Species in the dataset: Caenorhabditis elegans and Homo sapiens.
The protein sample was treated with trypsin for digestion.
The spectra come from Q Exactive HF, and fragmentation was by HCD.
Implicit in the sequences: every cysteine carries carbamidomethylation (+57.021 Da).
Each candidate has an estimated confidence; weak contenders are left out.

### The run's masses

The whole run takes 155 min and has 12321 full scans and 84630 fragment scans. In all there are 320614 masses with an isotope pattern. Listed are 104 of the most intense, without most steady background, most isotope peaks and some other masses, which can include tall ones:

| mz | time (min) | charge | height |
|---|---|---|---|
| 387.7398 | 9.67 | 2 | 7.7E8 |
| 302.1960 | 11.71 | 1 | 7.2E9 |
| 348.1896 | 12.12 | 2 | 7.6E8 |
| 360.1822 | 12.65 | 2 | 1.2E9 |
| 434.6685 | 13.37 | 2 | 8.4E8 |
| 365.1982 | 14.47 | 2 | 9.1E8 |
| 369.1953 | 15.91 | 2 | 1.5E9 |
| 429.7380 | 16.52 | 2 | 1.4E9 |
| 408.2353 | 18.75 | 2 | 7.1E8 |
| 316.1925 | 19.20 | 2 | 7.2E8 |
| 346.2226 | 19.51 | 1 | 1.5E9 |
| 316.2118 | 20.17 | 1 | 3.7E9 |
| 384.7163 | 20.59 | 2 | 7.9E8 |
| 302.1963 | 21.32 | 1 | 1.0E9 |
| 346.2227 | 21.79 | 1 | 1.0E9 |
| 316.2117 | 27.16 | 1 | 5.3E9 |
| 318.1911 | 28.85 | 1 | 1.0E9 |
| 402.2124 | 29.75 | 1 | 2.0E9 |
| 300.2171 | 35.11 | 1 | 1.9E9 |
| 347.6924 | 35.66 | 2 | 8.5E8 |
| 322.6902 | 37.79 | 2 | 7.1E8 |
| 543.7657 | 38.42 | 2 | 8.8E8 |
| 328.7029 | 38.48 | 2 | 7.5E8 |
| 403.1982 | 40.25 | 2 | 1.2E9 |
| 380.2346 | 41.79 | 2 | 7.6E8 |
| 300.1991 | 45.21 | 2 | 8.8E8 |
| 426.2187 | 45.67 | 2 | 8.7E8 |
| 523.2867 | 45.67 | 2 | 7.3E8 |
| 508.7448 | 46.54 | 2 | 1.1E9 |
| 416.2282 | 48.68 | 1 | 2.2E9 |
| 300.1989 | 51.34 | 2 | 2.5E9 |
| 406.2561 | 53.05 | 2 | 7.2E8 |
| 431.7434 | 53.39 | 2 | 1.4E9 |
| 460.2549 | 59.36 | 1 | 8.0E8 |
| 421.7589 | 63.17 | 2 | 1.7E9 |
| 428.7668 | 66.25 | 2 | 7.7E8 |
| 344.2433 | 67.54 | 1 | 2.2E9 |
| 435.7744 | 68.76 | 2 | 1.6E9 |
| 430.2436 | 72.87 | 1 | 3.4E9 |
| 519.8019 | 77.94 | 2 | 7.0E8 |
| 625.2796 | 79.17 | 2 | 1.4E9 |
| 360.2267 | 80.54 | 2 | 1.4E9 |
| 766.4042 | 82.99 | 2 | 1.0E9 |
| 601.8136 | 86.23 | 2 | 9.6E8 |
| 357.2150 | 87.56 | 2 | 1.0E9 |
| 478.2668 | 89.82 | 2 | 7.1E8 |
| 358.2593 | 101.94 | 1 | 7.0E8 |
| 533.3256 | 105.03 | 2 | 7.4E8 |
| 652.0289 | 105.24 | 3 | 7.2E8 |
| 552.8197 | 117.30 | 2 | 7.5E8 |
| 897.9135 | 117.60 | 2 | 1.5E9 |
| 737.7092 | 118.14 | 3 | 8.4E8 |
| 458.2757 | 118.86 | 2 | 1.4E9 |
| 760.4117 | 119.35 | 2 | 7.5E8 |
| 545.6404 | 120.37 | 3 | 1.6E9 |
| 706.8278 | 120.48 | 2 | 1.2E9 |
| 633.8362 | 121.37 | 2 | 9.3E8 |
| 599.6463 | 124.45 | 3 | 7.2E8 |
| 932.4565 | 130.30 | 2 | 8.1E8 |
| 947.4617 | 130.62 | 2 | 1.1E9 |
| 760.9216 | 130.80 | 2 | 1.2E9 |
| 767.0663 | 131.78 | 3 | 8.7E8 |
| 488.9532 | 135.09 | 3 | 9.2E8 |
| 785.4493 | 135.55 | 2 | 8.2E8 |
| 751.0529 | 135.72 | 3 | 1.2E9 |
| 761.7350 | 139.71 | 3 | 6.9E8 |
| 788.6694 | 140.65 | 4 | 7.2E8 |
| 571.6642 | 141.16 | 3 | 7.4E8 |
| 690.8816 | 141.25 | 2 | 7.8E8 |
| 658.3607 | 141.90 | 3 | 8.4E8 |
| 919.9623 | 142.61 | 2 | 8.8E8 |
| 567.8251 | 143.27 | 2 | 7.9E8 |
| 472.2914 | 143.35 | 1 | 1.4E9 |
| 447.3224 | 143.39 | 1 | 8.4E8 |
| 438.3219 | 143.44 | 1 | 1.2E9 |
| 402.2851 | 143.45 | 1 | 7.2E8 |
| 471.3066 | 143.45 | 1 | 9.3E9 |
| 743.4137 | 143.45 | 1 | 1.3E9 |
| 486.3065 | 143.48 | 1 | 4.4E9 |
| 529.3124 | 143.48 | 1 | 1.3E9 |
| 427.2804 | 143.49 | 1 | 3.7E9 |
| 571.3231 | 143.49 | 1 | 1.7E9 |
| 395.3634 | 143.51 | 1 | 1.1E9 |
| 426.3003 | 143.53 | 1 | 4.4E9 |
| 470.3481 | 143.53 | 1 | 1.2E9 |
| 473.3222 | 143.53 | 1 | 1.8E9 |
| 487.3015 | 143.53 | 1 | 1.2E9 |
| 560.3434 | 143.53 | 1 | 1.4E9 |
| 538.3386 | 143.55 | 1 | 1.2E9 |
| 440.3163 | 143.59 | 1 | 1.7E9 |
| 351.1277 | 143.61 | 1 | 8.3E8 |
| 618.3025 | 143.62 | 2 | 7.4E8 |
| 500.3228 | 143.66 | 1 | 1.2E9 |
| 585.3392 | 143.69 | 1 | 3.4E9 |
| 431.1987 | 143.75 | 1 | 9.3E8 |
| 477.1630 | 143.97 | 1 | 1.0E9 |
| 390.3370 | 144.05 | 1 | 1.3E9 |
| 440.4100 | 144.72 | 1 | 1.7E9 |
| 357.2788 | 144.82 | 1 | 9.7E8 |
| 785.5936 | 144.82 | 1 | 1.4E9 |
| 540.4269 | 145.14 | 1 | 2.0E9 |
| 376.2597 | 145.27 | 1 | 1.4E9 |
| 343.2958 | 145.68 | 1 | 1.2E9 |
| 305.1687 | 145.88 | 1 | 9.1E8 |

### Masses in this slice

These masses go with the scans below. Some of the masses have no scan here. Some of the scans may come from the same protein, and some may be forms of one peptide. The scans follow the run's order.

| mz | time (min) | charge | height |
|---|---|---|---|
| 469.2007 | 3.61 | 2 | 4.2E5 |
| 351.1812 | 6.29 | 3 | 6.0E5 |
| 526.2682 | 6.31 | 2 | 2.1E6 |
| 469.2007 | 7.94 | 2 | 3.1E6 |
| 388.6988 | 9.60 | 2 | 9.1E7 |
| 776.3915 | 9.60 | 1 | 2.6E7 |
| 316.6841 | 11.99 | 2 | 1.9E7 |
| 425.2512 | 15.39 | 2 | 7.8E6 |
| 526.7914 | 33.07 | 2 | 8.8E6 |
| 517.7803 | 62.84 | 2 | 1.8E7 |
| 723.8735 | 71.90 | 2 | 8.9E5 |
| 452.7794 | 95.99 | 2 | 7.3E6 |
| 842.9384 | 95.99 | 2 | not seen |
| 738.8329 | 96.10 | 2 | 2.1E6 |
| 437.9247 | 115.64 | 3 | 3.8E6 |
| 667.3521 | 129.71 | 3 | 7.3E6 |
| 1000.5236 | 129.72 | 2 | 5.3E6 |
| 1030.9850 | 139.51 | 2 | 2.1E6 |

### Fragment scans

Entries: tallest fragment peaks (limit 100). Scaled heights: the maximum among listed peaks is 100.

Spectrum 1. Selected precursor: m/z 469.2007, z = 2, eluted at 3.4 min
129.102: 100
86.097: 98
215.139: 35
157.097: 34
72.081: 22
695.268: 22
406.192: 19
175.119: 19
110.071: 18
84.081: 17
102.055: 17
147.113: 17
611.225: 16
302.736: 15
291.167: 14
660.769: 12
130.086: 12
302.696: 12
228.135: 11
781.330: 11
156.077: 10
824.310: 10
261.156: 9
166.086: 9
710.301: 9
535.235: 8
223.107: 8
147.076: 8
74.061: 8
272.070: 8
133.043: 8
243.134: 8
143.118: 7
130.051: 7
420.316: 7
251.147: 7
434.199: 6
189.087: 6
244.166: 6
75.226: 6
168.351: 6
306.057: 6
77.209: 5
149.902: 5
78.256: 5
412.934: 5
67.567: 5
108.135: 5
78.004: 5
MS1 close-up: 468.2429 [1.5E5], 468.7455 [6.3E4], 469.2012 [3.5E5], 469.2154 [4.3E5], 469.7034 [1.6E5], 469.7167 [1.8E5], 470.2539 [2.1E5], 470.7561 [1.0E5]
Peptide call: IECEDGSK - confident
Protein: CUB_2 domain-containing protein (hpo-6, Q95Y17)
Labelled peaks: 129.10 -> y1-H2O | 86.10 -> imm(L/I) | 215.14 -> a2 | 695.27 -> y6 | 406.19 -> y4 | 84.08 -> imm(K-NH3) | 102.06 -> imm(E) | 147.11 -> y1 | 291.17 -> y3 | 130.09 -> y1-NH3 | 824.31 -> y7 | 535.24 -> y5 | 133.04 -> imm(C(cam)) | 243.13 -> b2

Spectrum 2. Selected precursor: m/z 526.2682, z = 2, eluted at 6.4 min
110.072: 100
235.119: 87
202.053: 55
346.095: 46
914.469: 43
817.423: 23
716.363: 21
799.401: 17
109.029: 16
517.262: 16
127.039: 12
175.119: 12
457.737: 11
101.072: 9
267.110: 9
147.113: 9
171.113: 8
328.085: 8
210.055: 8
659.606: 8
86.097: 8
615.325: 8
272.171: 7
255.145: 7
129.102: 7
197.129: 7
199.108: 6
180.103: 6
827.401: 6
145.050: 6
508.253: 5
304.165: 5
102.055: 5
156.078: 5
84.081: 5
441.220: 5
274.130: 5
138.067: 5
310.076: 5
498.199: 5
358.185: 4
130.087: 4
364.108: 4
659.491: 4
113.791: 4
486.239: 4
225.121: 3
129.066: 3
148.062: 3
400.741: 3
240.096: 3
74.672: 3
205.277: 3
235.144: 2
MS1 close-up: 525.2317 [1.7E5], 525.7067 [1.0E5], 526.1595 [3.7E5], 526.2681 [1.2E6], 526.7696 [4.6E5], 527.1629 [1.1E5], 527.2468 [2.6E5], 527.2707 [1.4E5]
Peptide call: HPTTSQQPR - confident
Protein: Moesin/ezrin/radixin homolog 1 (frm-1, G5EEG8)
Labelled peaks: 110.07 -> imm(H) | 235.12 -> b2 | 914.47 -> y8 | 817.42 -> y7 | 716.36 -> y6 | 799.40 -> y7-H2O | 517.26 -> precursor-H2O^2+ | 175.12 -> y1 | 457.74 -> y8^2+ | 101.07 -> imm(Q) | 171.11 -> int PT-CO | 615.33 -> y5 | 272.17 -> y2 | 255.15 -> y2-NH3 | 199.11 -> int PT

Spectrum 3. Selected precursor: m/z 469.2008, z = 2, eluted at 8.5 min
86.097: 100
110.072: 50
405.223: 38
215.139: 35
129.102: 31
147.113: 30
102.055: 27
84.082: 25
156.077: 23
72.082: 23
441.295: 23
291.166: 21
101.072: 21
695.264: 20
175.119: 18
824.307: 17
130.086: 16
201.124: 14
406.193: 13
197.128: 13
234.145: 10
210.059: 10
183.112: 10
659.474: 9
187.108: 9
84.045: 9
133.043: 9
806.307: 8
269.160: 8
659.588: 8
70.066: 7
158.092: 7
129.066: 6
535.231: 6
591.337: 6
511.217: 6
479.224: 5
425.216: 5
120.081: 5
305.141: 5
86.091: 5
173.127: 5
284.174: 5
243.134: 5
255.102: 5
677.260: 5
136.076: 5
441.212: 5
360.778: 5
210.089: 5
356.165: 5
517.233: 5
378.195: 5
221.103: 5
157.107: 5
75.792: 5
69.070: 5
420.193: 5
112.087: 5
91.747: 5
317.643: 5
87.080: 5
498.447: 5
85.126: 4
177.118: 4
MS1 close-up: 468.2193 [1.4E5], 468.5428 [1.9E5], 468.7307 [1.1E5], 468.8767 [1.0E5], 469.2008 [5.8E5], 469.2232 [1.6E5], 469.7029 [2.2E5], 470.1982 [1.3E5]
Same precursor as scan 1, but 5 min later. The peaks in common include that scan's b2, y1, y3, y4, y5, y6 and y7.
Peptide call: IECEDGSK - confident
Protein: CUB_2 domain-containing protein (hpo-6, Q95Y17)
Labelled peaks: 86.10 -> imm(L/I) | 215.14 -> a2 | 129.10 -> y1-H2O | 147.11 -> y1 | 102.06 -> imm(E) | 84.08 -> imm(K-NH3) | 291.17 -> y3 | 695.26 -> y6 | 824.31 -> y7 | 130.09 -> y1-NH3 | 406.19 -> y4 | 234.15 -> y2 | 84.05 -> imm(E-H2O) | 133.04 -> imm(C(cam)) | 535.23 -> y5 | 243.13 -> b2 | 677.26 -> y6-H2O

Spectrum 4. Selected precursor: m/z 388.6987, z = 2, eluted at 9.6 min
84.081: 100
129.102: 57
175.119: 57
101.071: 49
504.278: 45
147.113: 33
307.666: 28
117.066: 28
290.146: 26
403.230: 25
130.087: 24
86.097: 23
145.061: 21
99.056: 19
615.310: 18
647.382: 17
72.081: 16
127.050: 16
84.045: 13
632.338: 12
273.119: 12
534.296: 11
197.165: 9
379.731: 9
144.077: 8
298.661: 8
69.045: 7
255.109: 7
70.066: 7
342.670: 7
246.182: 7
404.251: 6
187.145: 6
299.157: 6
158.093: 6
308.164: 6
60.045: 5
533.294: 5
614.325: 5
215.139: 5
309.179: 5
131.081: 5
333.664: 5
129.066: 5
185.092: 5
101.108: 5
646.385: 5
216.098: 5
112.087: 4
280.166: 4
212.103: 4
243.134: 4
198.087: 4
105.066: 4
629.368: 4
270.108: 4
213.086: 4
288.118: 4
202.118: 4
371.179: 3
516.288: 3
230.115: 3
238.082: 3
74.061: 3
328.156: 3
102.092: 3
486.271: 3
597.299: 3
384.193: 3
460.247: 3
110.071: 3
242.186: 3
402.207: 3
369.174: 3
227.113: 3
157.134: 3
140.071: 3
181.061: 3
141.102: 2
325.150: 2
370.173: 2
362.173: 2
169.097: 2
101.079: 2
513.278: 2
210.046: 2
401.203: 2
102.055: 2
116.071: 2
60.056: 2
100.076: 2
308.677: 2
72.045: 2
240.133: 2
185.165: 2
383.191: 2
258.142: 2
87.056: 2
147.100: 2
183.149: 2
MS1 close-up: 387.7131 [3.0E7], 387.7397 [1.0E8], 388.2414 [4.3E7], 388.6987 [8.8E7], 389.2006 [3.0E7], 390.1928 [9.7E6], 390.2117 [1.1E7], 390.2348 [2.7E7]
Peptide call: GSQTIDR - fairly confident
Protein: CUB_2 domain-containing protein (hpo-6, Q95Y17)
Labelled peaks: 175.12 -> y1 | 101.07 -> imm(Q) | 504.28 -> y4 | 307.67 -> y5-H2O^2+ | 117.07 -> a2 | 290.15 -> y2 | 403.23 -> y3 | 86.10 -> imm(L/I) | 145.06 -> b2 | 615.31 -> y5-NH3 | 127.05 -> b2-H2O | 84.05 -> imm(Q-NH3) | 632.34 -> y5 | 273.12 -> b3 | 255.11 -> b3-H2O | 158.09 -> y1-NH3 | 60.05 -> imm(S) | 614.33 -> y5-H2O | 112.09 -> imm(R-NH3) | 74.06 -> imm(T) | 486.27 -> y4-H2O

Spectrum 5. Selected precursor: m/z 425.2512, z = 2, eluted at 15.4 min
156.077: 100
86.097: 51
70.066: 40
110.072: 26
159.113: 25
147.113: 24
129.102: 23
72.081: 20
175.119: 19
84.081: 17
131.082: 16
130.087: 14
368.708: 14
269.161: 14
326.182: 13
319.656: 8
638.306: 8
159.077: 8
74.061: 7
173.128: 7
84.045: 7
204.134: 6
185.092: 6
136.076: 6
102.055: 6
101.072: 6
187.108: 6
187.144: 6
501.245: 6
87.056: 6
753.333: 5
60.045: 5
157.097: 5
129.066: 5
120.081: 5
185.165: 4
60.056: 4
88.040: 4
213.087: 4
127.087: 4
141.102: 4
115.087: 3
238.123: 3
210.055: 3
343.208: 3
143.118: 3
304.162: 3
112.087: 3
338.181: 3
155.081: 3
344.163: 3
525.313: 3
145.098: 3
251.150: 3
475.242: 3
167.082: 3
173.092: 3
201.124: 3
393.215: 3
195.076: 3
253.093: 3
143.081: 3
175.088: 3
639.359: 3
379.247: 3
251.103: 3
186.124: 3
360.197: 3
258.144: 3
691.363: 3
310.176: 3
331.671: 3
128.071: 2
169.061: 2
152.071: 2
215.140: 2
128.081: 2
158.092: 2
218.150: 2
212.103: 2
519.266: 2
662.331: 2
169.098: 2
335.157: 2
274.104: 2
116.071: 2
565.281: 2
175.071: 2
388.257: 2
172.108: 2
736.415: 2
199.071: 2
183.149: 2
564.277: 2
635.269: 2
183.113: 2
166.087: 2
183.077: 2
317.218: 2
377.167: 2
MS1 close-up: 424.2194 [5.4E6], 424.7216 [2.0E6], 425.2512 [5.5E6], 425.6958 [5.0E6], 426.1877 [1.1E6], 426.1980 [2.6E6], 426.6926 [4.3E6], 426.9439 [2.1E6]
Peptide call: LPNHVAAK - confident
Protein: Moesin/ezrin/radixin homolog 1 (frm-1, G5EEG8)
Labelled peaks: 86.10 -> imm(L/I) | 70.07 -> imm(P) | 110.07 -> imm(H) | 147.11 -> y1 | 129.10 -> y1-H2O | 72.08 -> imm(V) | 84.08 -> imm(K-NH3) | 130.09 -> y1-NH3 | 368.71 -> y7^2+ | 87.06 -> imm(N) | 525.31 -> y5 | 201.12 -> y2-NH3 | 639.36 -> y6 | 360.20 -> y7-NH3^2+ | 218.15 -> y2 | 519.27 -> int PNHVA | 388.26 -> y4 | 736.42 -> y7 | 183.15 -> a2

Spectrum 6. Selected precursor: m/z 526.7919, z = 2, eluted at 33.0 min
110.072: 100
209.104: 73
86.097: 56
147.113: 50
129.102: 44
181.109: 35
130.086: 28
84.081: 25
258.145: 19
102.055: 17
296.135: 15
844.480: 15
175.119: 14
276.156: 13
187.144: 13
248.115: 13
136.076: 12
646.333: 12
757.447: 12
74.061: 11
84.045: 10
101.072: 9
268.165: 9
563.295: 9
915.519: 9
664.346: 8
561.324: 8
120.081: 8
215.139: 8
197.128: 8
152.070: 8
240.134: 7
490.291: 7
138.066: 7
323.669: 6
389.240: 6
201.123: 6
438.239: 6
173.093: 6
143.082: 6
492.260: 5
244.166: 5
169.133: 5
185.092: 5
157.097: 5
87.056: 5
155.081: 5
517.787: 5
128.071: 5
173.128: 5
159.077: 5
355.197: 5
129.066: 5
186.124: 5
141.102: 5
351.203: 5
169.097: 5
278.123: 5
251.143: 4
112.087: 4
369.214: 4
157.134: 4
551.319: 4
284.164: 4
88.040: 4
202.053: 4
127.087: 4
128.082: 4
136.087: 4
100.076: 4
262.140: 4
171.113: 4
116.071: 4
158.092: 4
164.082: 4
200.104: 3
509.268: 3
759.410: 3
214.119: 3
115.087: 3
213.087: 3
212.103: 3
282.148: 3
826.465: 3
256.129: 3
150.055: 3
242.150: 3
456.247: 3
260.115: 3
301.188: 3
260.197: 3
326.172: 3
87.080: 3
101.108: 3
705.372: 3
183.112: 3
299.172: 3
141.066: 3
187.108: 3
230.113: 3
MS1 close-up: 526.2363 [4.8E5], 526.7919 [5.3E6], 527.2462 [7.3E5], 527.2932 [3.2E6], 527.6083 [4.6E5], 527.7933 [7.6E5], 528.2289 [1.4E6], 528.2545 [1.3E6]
Peptide call: HASPVATLEK - confident
Protein: Moesin/ezrin/radixin homolog 1 (frm-1, G5EEG8)
Labelled peaks: 110.07 -> imm(H) | 209.10 -> b2 | 86.10 -> imm(L/I) | 147.11 -> y1 | 129.10 -> y1-H2O | 181.11 -> a2 | 130.09 -> y1-NH3 | 84.08 -> imm(K-NH3) | 258.15 -> y2-H2O | 102.06 -> imm(E) | 296.14 -> b3 | 844.48 -> y8 | 276.16 -> y2 | 187.14 -> int TL-CO | 646.33 -> b7-H2O | 757.45 -> y7 | 74.06 -> imm(T) | 84.05 -> imm(E-H2O) | 268.17 -> int PVA | 563.30 -> b6 | 915.52 -> y9 | 664.35 -> b7 | 561.32 -> y5 | 215.14 -> int TL | 197.13 -> int PV | 490.29 -> y4 | 323.67 -> b7-H2O^2+ | 389.24 -> y3 | 173.09 -> int AT | 492.26 -> b5 | 169.13 -> int PV-CO | 185.09 -> int SP | 157.10 -> int SP-CO | 155.08 -> int AT-H2O | 517.79 -> precursor-H2O^2+ | 159.08 -> int AS | 355.20 -> int ASPV | 278.12 -> b3-H2O | 369.21 -> int PVAT | 284.16 -> int SPV | 171.11 -> int VA | 759.41 -> b8-H2O | 282.15 -> b6^2+ | 826.47 -> y8-H2O | 256.13 -> int ASP | 101.11 -> imm(K) | 141.07 -> int AS-H2O

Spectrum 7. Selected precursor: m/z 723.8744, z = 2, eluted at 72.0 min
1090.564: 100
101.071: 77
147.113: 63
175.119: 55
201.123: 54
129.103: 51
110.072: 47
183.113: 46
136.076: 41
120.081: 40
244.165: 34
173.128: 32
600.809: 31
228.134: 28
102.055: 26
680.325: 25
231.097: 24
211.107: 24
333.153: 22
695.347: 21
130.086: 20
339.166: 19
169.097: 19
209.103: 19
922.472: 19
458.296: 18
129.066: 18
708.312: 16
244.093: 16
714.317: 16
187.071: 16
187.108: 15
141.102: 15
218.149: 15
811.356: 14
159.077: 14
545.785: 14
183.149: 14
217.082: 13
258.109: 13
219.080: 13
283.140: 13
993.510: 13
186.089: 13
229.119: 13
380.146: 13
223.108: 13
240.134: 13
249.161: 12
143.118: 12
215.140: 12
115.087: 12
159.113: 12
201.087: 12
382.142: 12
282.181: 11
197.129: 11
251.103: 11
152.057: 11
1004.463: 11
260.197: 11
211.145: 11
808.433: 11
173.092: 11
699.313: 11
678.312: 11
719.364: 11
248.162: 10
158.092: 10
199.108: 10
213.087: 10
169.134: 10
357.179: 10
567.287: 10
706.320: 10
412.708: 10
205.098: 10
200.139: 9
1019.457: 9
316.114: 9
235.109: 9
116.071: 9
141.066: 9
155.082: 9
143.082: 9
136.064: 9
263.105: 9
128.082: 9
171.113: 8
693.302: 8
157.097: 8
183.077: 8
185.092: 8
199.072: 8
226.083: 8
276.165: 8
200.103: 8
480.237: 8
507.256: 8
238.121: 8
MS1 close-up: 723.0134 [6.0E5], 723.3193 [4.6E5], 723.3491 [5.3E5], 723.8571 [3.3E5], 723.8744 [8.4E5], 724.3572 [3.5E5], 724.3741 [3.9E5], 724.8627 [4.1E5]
Peptide call: EVQPANIQQYTR - confident
Protein: Moesin/ezrin/radixin homolog 1 (frm-1, G5EEG8)
Labelled peaks: 1090.56 -> y9 | 101.07 -> imm(Q) | 175.12 -> y1 | 201.12 -> a2 | 136.08 -> imm(Y) | 600.81 -> y10-H2O^2+ | 102.06 -> a1 | 211.11 -> b2-H2O | 695.35 -> y5 | 339.17 -> b3-H2O | 922.47 -> y7 | 545.79 -> y9^2+ | 283.14 -> int PAN | 993.51 -> y8 | 229.12 -> b2 | 808.43 -> y6 | 678.31 -> y5-NH3 | 158.09 -> y1-NH3 | 357.18 -> b3 | 567.29 -> y4 | 276.17 -> y2 | 507.26 -> b5-H2O

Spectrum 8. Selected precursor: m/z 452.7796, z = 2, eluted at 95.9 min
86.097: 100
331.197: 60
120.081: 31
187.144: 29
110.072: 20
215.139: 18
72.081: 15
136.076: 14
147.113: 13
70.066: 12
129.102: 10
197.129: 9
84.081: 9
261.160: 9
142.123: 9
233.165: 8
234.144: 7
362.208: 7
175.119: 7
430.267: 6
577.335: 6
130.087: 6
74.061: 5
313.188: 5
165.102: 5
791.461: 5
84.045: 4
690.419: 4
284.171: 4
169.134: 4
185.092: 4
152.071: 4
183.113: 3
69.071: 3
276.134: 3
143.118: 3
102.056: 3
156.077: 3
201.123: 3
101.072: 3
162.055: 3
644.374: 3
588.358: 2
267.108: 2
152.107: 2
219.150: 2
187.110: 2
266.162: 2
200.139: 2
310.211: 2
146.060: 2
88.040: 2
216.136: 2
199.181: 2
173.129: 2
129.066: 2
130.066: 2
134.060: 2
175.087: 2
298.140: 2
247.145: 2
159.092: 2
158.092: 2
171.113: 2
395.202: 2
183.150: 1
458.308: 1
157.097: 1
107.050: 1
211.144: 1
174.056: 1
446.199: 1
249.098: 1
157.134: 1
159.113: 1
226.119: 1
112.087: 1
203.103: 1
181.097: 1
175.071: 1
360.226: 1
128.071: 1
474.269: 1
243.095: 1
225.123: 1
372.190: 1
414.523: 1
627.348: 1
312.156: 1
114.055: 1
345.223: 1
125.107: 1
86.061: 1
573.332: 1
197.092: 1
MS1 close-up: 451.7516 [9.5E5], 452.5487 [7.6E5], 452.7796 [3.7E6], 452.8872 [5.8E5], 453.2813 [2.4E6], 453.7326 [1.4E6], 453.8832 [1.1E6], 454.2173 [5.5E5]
Peptide call: ITIFVPSK - confident
Protein: Transthyretin-like family protein (ttr-7, Q7YZH4)
Labelled peaks: 86.10 -> imm(L/I) | 331.20 -> y3 | 120.08 -> imm(F) | 187.14 -> a2 | 215.14 -> b2 | 72.08 -> imm(V) | 147.11 -> y1 | 70.07 -> imm(P) | 129.10 -> y1-H2O | 197.13 -> b2-H2O | 84.08 -> imm(K-NH3) | 261.16 -> int IF | 233.17 -> int IF-CO | 234.14 -> y2 | 362.21 -> int TIF | 430.27 -> y4 | 577.34 -> y5 | 130.09 -> y1-NH3 | 74.06 -> imm(T) | 313.19 -> y3-H2O | 791.46 -> y7 | 690.42 -> y6 | 185.09 -> int PS | 219.15 -> int FV-CO | 310.21 -> b3-H2O | 216.14 -> y2-H2O | 247.15 -> int FV | 157.10 -> int PS-CO | 360.23 -> int IFV

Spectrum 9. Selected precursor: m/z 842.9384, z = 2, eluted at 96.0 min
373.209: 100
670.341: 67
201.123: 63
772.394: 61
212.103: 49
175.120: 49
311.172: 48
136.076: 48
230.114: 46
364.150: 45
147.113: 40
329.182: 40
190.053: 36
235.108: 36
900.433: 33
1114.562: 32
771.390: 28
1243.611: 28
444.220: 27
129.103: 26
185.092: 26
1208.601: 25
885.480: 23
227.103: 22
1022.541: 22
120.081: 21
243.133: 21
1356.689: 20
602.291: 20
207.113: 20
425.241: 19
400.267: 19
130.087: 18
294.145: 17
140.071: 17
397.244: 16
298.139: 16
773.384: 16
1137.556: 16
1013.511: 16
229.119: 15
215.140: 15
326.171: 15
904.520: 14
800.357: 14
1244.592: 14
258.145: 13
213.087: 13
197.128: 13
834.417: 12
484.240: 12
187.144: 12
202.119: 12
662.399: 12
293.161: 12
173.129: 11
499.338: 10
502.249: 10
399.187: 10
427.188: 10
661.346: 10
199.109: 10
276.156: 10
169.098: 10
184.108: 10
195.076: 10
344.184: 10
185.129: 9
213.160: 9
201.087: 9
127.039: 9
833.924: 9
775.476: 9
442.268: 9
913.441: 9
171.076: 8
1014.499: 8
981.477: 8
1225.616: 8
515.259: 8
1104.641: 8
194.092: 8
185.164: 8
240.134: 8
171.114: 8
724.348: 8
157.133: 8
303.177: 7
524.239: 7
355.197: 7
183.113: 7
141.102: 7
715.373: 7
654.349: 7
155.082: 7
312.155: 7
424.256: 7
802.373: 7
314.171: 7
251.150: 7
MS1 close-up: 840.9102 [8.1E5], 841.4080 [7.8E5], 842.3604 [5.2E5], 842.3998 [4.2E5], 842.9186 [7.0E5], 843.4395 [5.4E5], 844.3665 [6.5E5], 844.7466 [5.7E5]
Peptide call: QTVIETIETPAEPEK - confident
Protein: Moesin/ezrin/radixin homolog 1 (frm-1, G5EEG8)
Labelled peaks: 373.21 -> y3 | 670.34 -> y6 | 212.10 -> b2-H2O | 311.17 -> b3-H2O | 230.11 -> b2 | 147.11 -> y1 | 329.18 -> b3 | 900.43 -> y8 | 1114.56 -> y10 | 771.39 -> y7 | 1243.61 -> y11 | 129.10 -> y1-H2O | 1356.69 -> y12 | 425.24 -> b4-NH3 | 130.09 -> y1-NH3 | 298.14 -> int PAE | 1013.51 -> y9 | 326.17 -> int IET-H2O | 258.15 -> y2-H2O | 213.09 -> b2-NH3 | 834.42 -> precursor-NH3^2+ | 484.24 -> y4-H2O | 202.12 -> a2 | 502.25 -> y4 | 399.19 -> int ETPA | 276.16 -> y2 | 344.18 -> int IET | 833.92 -> precursor-H2O^2+ | 442.27 -> b4 | 524.24 -> int PAEPE | 355.20 -> y3-H2O | 654.35 -> b6-H2O | 312.16 -> b3-NH3 | 424.26 -> b4-H2O

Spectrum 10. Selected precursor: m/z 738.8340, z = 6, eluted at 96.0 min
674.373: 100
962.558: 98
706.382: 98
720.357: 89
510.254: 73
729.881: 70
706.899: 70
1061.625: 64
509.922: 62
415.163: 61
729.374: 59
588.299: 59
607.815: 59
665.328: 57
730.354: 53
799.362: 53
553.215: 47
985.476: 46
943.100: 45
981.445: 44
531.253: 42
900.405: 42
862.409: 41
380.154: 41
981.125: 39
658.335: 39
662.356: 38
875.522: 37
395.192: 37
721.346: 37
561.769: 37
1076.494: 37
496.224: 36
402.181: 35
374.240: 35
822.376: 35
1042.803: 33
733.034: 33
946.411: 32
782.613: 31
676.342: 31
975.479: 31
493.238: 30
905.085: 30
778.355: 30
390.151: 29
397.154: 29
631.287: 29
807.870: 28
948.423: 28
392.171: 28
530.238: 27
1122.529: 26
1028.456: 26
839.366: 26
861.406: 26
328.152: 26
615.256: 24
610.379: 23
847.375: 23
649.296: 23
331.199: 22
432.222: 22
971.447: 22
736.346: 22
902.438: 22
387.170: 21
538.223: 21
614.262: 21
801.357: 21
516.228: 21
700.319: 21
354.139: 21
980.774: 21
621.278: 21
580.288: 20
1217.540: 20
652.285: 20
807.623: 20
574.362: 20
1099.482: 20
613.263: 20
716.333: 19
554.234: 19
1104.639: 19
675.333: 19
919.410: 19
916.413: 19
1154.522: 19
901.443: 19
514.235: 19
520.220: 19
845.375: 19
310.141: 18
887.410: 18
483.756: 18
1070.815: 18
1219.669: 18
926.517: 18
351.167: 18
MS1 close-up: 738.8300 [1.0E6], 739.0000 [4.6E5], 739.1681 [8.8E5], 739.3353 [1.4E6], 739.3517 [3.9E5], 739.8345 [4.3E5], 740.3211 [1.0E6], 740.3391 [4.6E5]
Peptide call: TTGYPETSEAYTGELDTTDRTHDLEGTSFEHGEHPAYSPK with an M+1 precursor - fairly confident
Protein: Moesin/ezrin/radixin homolog 1 (frm-1, G5EEG8)
Labelled peaks: 985.48 -> y9 | 943.10 -> y25^3+ | 981.45 -> b27^3+ | 662.36 -> y6 | 561.77 -> y10^2+ | 1076.49 -> y29^3+ | 822.38 -> y15^2+ | 1042.80 -> y28^3+ | 493.24 -> y9^2+ | 1122.53 -> y10 | 331.20 -> y3 | 980.77 -> y26^3+ | 1154.52 -> y31^3+

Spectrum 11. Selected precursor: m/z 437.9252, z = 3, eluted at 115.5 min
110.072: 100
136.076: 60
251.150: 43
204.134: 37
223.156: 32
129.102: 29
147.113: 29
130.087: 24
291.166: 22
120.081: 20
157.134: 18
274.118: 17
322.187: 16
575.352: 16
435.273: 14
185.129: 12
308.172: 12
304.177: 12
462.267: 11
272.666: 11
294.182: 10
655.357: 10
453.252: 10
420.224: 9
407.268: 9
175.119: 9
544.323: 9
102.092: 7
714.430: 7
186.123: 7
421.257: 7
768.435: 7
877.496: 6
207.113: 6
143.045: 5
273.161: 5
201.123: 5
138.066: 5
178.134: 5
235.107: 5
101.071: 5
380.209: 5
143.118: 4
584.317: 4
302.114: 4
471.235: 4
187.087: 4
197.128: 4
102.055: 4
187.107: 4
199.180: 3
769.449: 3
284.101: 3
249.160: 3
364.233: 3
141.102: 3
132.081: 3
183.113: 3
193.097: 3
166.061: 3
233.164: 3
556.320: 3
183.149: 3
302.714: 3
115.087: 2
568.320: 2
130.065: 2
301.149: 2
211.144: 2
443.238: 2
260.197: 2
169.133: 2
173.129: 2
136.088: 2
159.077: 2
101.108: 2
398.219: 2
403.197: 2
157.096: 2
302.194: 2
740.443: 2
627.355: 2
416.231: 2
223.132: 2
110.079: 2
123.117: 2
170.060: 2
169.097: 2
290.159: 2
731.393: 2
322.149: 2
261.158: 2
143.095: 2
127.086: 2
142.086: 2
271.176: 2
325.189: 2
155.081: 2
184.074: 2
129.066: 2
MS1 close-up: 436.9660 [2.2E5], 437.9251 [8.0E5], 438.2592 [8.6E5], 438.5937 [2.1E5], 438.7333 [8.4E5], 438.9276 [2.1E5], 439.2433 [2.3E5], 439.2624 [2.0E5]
Peptide call: HLALYGIHLFK - confident
Protein: Moesin/ezrin/radixin homolog 1 (frm-1, G5EEG8)
Labelled peaks: 110.07 -> imm(H) | 136.08 -> imm(Y) | 251.15 -> b2 | 204.13 -> y3^2+ | 223.16 -> a2 | 129.10 -> y1-H2O | 147.11 -> y1 | 130.09 -> y1-NH3 | 120.08 -> imm(F) | 157.13 -> int LA-CO | 322.19 -> b3 | 435.27 -> b4 | 185.13 -> int LA | 308.17 -> int GIH | 304.18 -> b3-H2O | 272.67 -> y4^2+ | 294.18 -> y2 | 655.36 -> b6 | 453.25 -> b8^2+ | 407.27 -> y3 | 544.32 -> y4 | 714.43 -> y6 | 421.26 -> int GIHL | 768.44 -> b7 | 877.50 -> y7 | 471.24 -> int YGIH | 364.23 -> int IHL | 233.16 -> int LF-CO | 101.11 -> imm(K) | 398.22 -> int HLF | 740.44 -> a7 | 261.16 -> int LF

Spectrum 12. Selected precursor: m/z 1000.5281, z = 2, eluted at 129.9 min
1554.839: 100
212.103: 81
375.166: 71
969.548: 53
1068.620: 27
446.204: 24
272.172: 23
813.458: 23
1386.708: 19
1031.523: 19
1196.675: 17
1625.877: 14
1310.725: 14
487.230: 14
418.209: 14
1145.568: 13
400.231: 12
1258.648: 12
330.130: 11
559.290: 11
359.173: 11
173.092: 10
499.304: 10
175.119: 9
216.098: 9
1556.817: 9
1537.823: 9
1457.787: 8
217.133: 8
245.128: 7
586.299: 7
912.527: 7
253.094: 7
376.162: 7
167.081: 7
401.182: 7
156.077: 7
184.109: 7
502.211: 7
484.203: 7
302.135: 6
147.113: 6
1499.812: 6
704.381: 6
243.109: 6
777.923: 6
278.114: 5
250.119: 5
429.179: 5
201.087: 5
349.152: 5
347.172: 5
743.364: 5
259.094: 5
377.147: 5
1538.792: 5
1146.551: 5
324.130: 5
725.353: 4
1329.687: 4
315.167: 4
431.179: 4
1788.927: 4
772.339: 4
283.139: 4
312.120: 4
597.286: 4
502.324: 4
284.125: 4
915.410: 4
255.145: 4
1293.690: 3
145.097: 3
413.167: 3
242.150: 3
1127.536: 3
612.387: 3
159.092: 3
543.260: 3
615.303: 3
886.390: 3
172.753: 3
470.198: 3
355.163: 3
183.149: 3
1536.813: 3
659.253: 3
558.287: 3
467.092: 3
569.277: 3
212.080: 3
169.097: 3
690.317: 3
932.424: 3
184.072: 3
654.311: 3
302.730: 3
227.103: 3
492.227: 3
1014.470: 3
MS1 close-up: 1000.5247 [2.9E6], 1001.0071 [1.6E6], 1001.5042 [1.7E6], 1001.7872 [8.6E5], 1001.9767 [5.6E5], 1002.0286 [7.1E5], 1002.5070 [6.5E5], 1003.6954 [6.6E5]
Peptide call: PNYAPFNQVGVSNIVQPR - confident
Protein: CUB_2 domain-containing protein (hpo-6, Q95Y17)
Labelled peaks: 1554.84 -> y14 | 212.10 -> b2 | 375.17 -> b3 | 969.55 -> y9 | 1068.62 -> y10 | 446.20 -> b4 | 272.17 -> y2 | 813.46 -> y7 | 1196.68 -> y11 | 1625.88 -> y15 | 1310.73 -> y12 | 487.23 -> int PFNQ | 418.21 -> a4 | 400.23 -> y3 | 359.17 -> int PFN | 499.30 -> y4 | 175.12 -> y1 | 1537.82 -> y14-NH3 | 1457.79 -> y13 | 217.13 -> int PF-CO | 245.13 -> int PF | 586.30 -> int PFNQV | 912.53 -> y8 | 184.11 -> a2 | 243.11 -> int NQ | 777.92 -> y14^2+ | 278.11 -> int NY | 250.12 -> int NY-CO | 429.18 -> b4-NH3 | 349.15 -> int NYA | 347.17 -> a3 | 315.17 -> int SNI | 1788.93 -> y16 | 255.15 -> y2-NH3 | 1293.69 -> y12-NH3 | 612.39 -> y5 | 543.26 -> b5 | 169.10 -> int AP | 932.42 -> b8 | 1014.47 -> b9-NH3

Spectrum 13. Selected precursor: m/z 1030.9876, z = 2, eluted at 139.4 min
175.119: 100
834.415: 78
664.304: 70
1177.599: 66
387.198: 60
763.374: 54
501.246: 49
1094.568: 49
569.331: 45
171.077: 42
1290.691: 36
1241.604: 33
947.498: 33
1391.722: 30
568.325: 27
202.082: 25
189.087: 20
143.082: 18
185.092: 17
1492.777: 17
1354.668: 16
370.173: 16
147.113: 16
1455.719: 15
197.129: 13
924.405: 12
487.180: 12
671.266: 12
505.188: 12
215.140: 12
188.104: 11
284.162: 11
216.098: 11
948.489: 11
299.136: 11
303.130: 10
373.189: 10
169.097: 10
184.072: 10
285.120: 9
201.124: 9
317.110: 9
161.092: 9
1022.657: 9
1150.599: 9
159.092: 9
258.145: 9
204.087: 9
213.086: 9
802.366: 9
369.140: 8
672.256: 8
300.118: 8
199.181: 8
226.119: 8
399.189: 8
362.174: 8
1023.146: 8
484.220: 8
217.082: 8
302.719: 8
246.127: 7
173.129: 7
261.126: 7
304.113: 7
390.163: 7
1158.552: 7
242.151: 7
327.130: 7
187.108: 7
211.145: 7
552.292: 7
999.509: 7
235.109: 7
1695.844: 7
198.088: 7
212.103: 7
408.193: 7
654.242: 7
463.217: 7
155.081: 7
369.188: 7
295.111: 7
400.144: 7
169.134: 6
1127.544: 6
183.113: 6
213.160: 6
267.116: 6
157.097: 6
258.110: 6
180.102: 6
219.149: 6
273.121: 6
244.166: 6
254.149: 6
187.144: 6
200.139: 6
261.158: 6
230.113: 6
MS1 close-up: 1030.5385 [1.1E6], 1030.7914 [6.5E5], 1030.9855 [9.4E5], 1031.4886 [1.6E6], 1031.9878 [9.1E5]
Peptide call: STNSDTTIM[Oxidation]FLAVYNPDR - confident
Protein: CUB_2 domain-containing protein (hpo-6, Q95Y17)
Labelled peaks: 175.12 -> y1 | 834.42 -> y7 | 664.30 -> y5 | 1177.60 -> y10-CH4SO | 387.20 -> y3 | 763.37 -> y6 | 501.25 -> y4 | 1094.57 -> y9 | 171.08 -> b2-H2O | 1290.69 -> y11-CH4SO | 1241.60 -> y10 | 947.50 -> y8 | 202.08 -> int NS | 189.09 -> b2 | 185.09 -> int PD-CO | 1492.78 -> y13-CH4SO | 1354.67 -> y11 | 370.17 -> y3-NH3 | 1455.72 -> y12 | 197.13 -> int TI-H2O | 487.18 -> b5-H2O | 505.19 -> b5 | 215.14 -> int TI | 188.10 -> int TN-CO | 216.10 -> int TN | 303.13 -> b3 | 184.07 -> int NS-H2O | 285.12 -> b3-H2O | 317.11 -> int NSD | 161.09 -> a2 | 213.09 -> int PD | 802.37 -> b8-H2O | 362.17 -> int TIM[Oxidation] | 484.22 -> y4-NH3 | 217.08 -> int DT | 261.13 -> int IM[Oxidation] | 304.11 -> int SDT | 390.16 -> b4 | 327.13 -> int NPD | 198.09 -> int TN-H2O | 212.10 -> int NP | 408.19 -> int IM[Oxidation]F | 369.19 -> y3-H2O | 295.11 -> int M[Oxidation]F | 267.12 -> int M[Oxidation]F-CO | 273.12 -> y2-NH3 | 187.14 -> int TI-CO | 261.16 -> int FL

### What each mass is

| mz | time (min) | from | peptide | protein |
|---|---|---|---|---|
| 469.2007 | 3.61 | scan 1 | IECEDGSK | hpo-6 |
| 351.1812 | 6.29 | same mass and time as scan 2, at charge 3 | HPTTSQQPR | frm-1 |
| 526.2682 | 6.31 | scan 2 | HPTTSQQPR | frm-1 |
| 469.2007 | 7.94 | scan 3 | IECEDGSK | hpo-6 |
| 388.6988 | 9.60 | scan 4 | GSQTIDR | hpo-6 |
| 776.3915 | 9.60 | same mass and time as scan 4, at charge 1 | GSQTIDR | hpo-6 |
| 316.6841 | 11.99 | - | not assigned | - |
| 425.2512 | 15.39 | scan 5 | LPNHVAAK | frm-1 |
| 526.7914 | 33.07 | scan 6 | HASPVATLEK | frm-1 |
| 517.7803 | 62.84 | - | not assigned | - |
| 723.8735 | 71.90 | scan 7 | EVQPANIQQYTR | frm-1 |
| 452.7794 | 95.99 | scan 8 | ITIFVPSK | ttr-7 |
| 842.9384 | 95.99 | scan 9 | QTVIETIETPAEPEK | frm-1 |
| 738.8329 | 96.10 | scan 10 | TTGYPETSEAYTGELDTTDRTHDLEGTSFEHGEHPAYSPK with an M+1 precursor | frm-1 |
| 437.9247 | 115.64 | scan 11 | HLALYGIHLFK | frm-1 |
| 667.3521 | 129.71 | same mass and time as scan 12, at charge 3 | PNYAPFNQVGVSNIVQPR | hpo-6 |
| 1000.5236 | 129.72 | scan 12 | PNYAPFNQVGVSNIVQPR | hpo-6 |
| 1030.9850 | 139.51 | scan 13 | STNSDTTIM[Oxidation]FLAVYNPDR | hpo-6 |

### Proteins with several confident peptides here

- Scans 1, 3, 4, 12 and 13: 4 peptides of CUB_2 domain-containing protein (hpo-6, Q95Y17). These scans cover residues 39-46, 132-156 and 160-177 of its 453 residues.
- Scans 2, 5, 6, 7, 9, 10 and 11: 7 peptides of Moesin/ezrin/radixin homolog 1 (frm-1, G5EEG8). These scans cover residues 12-20, 212-222, 288-295, 674-685, 1345-1354, 1427-1466 and 1670-1684 of its 4648 residues.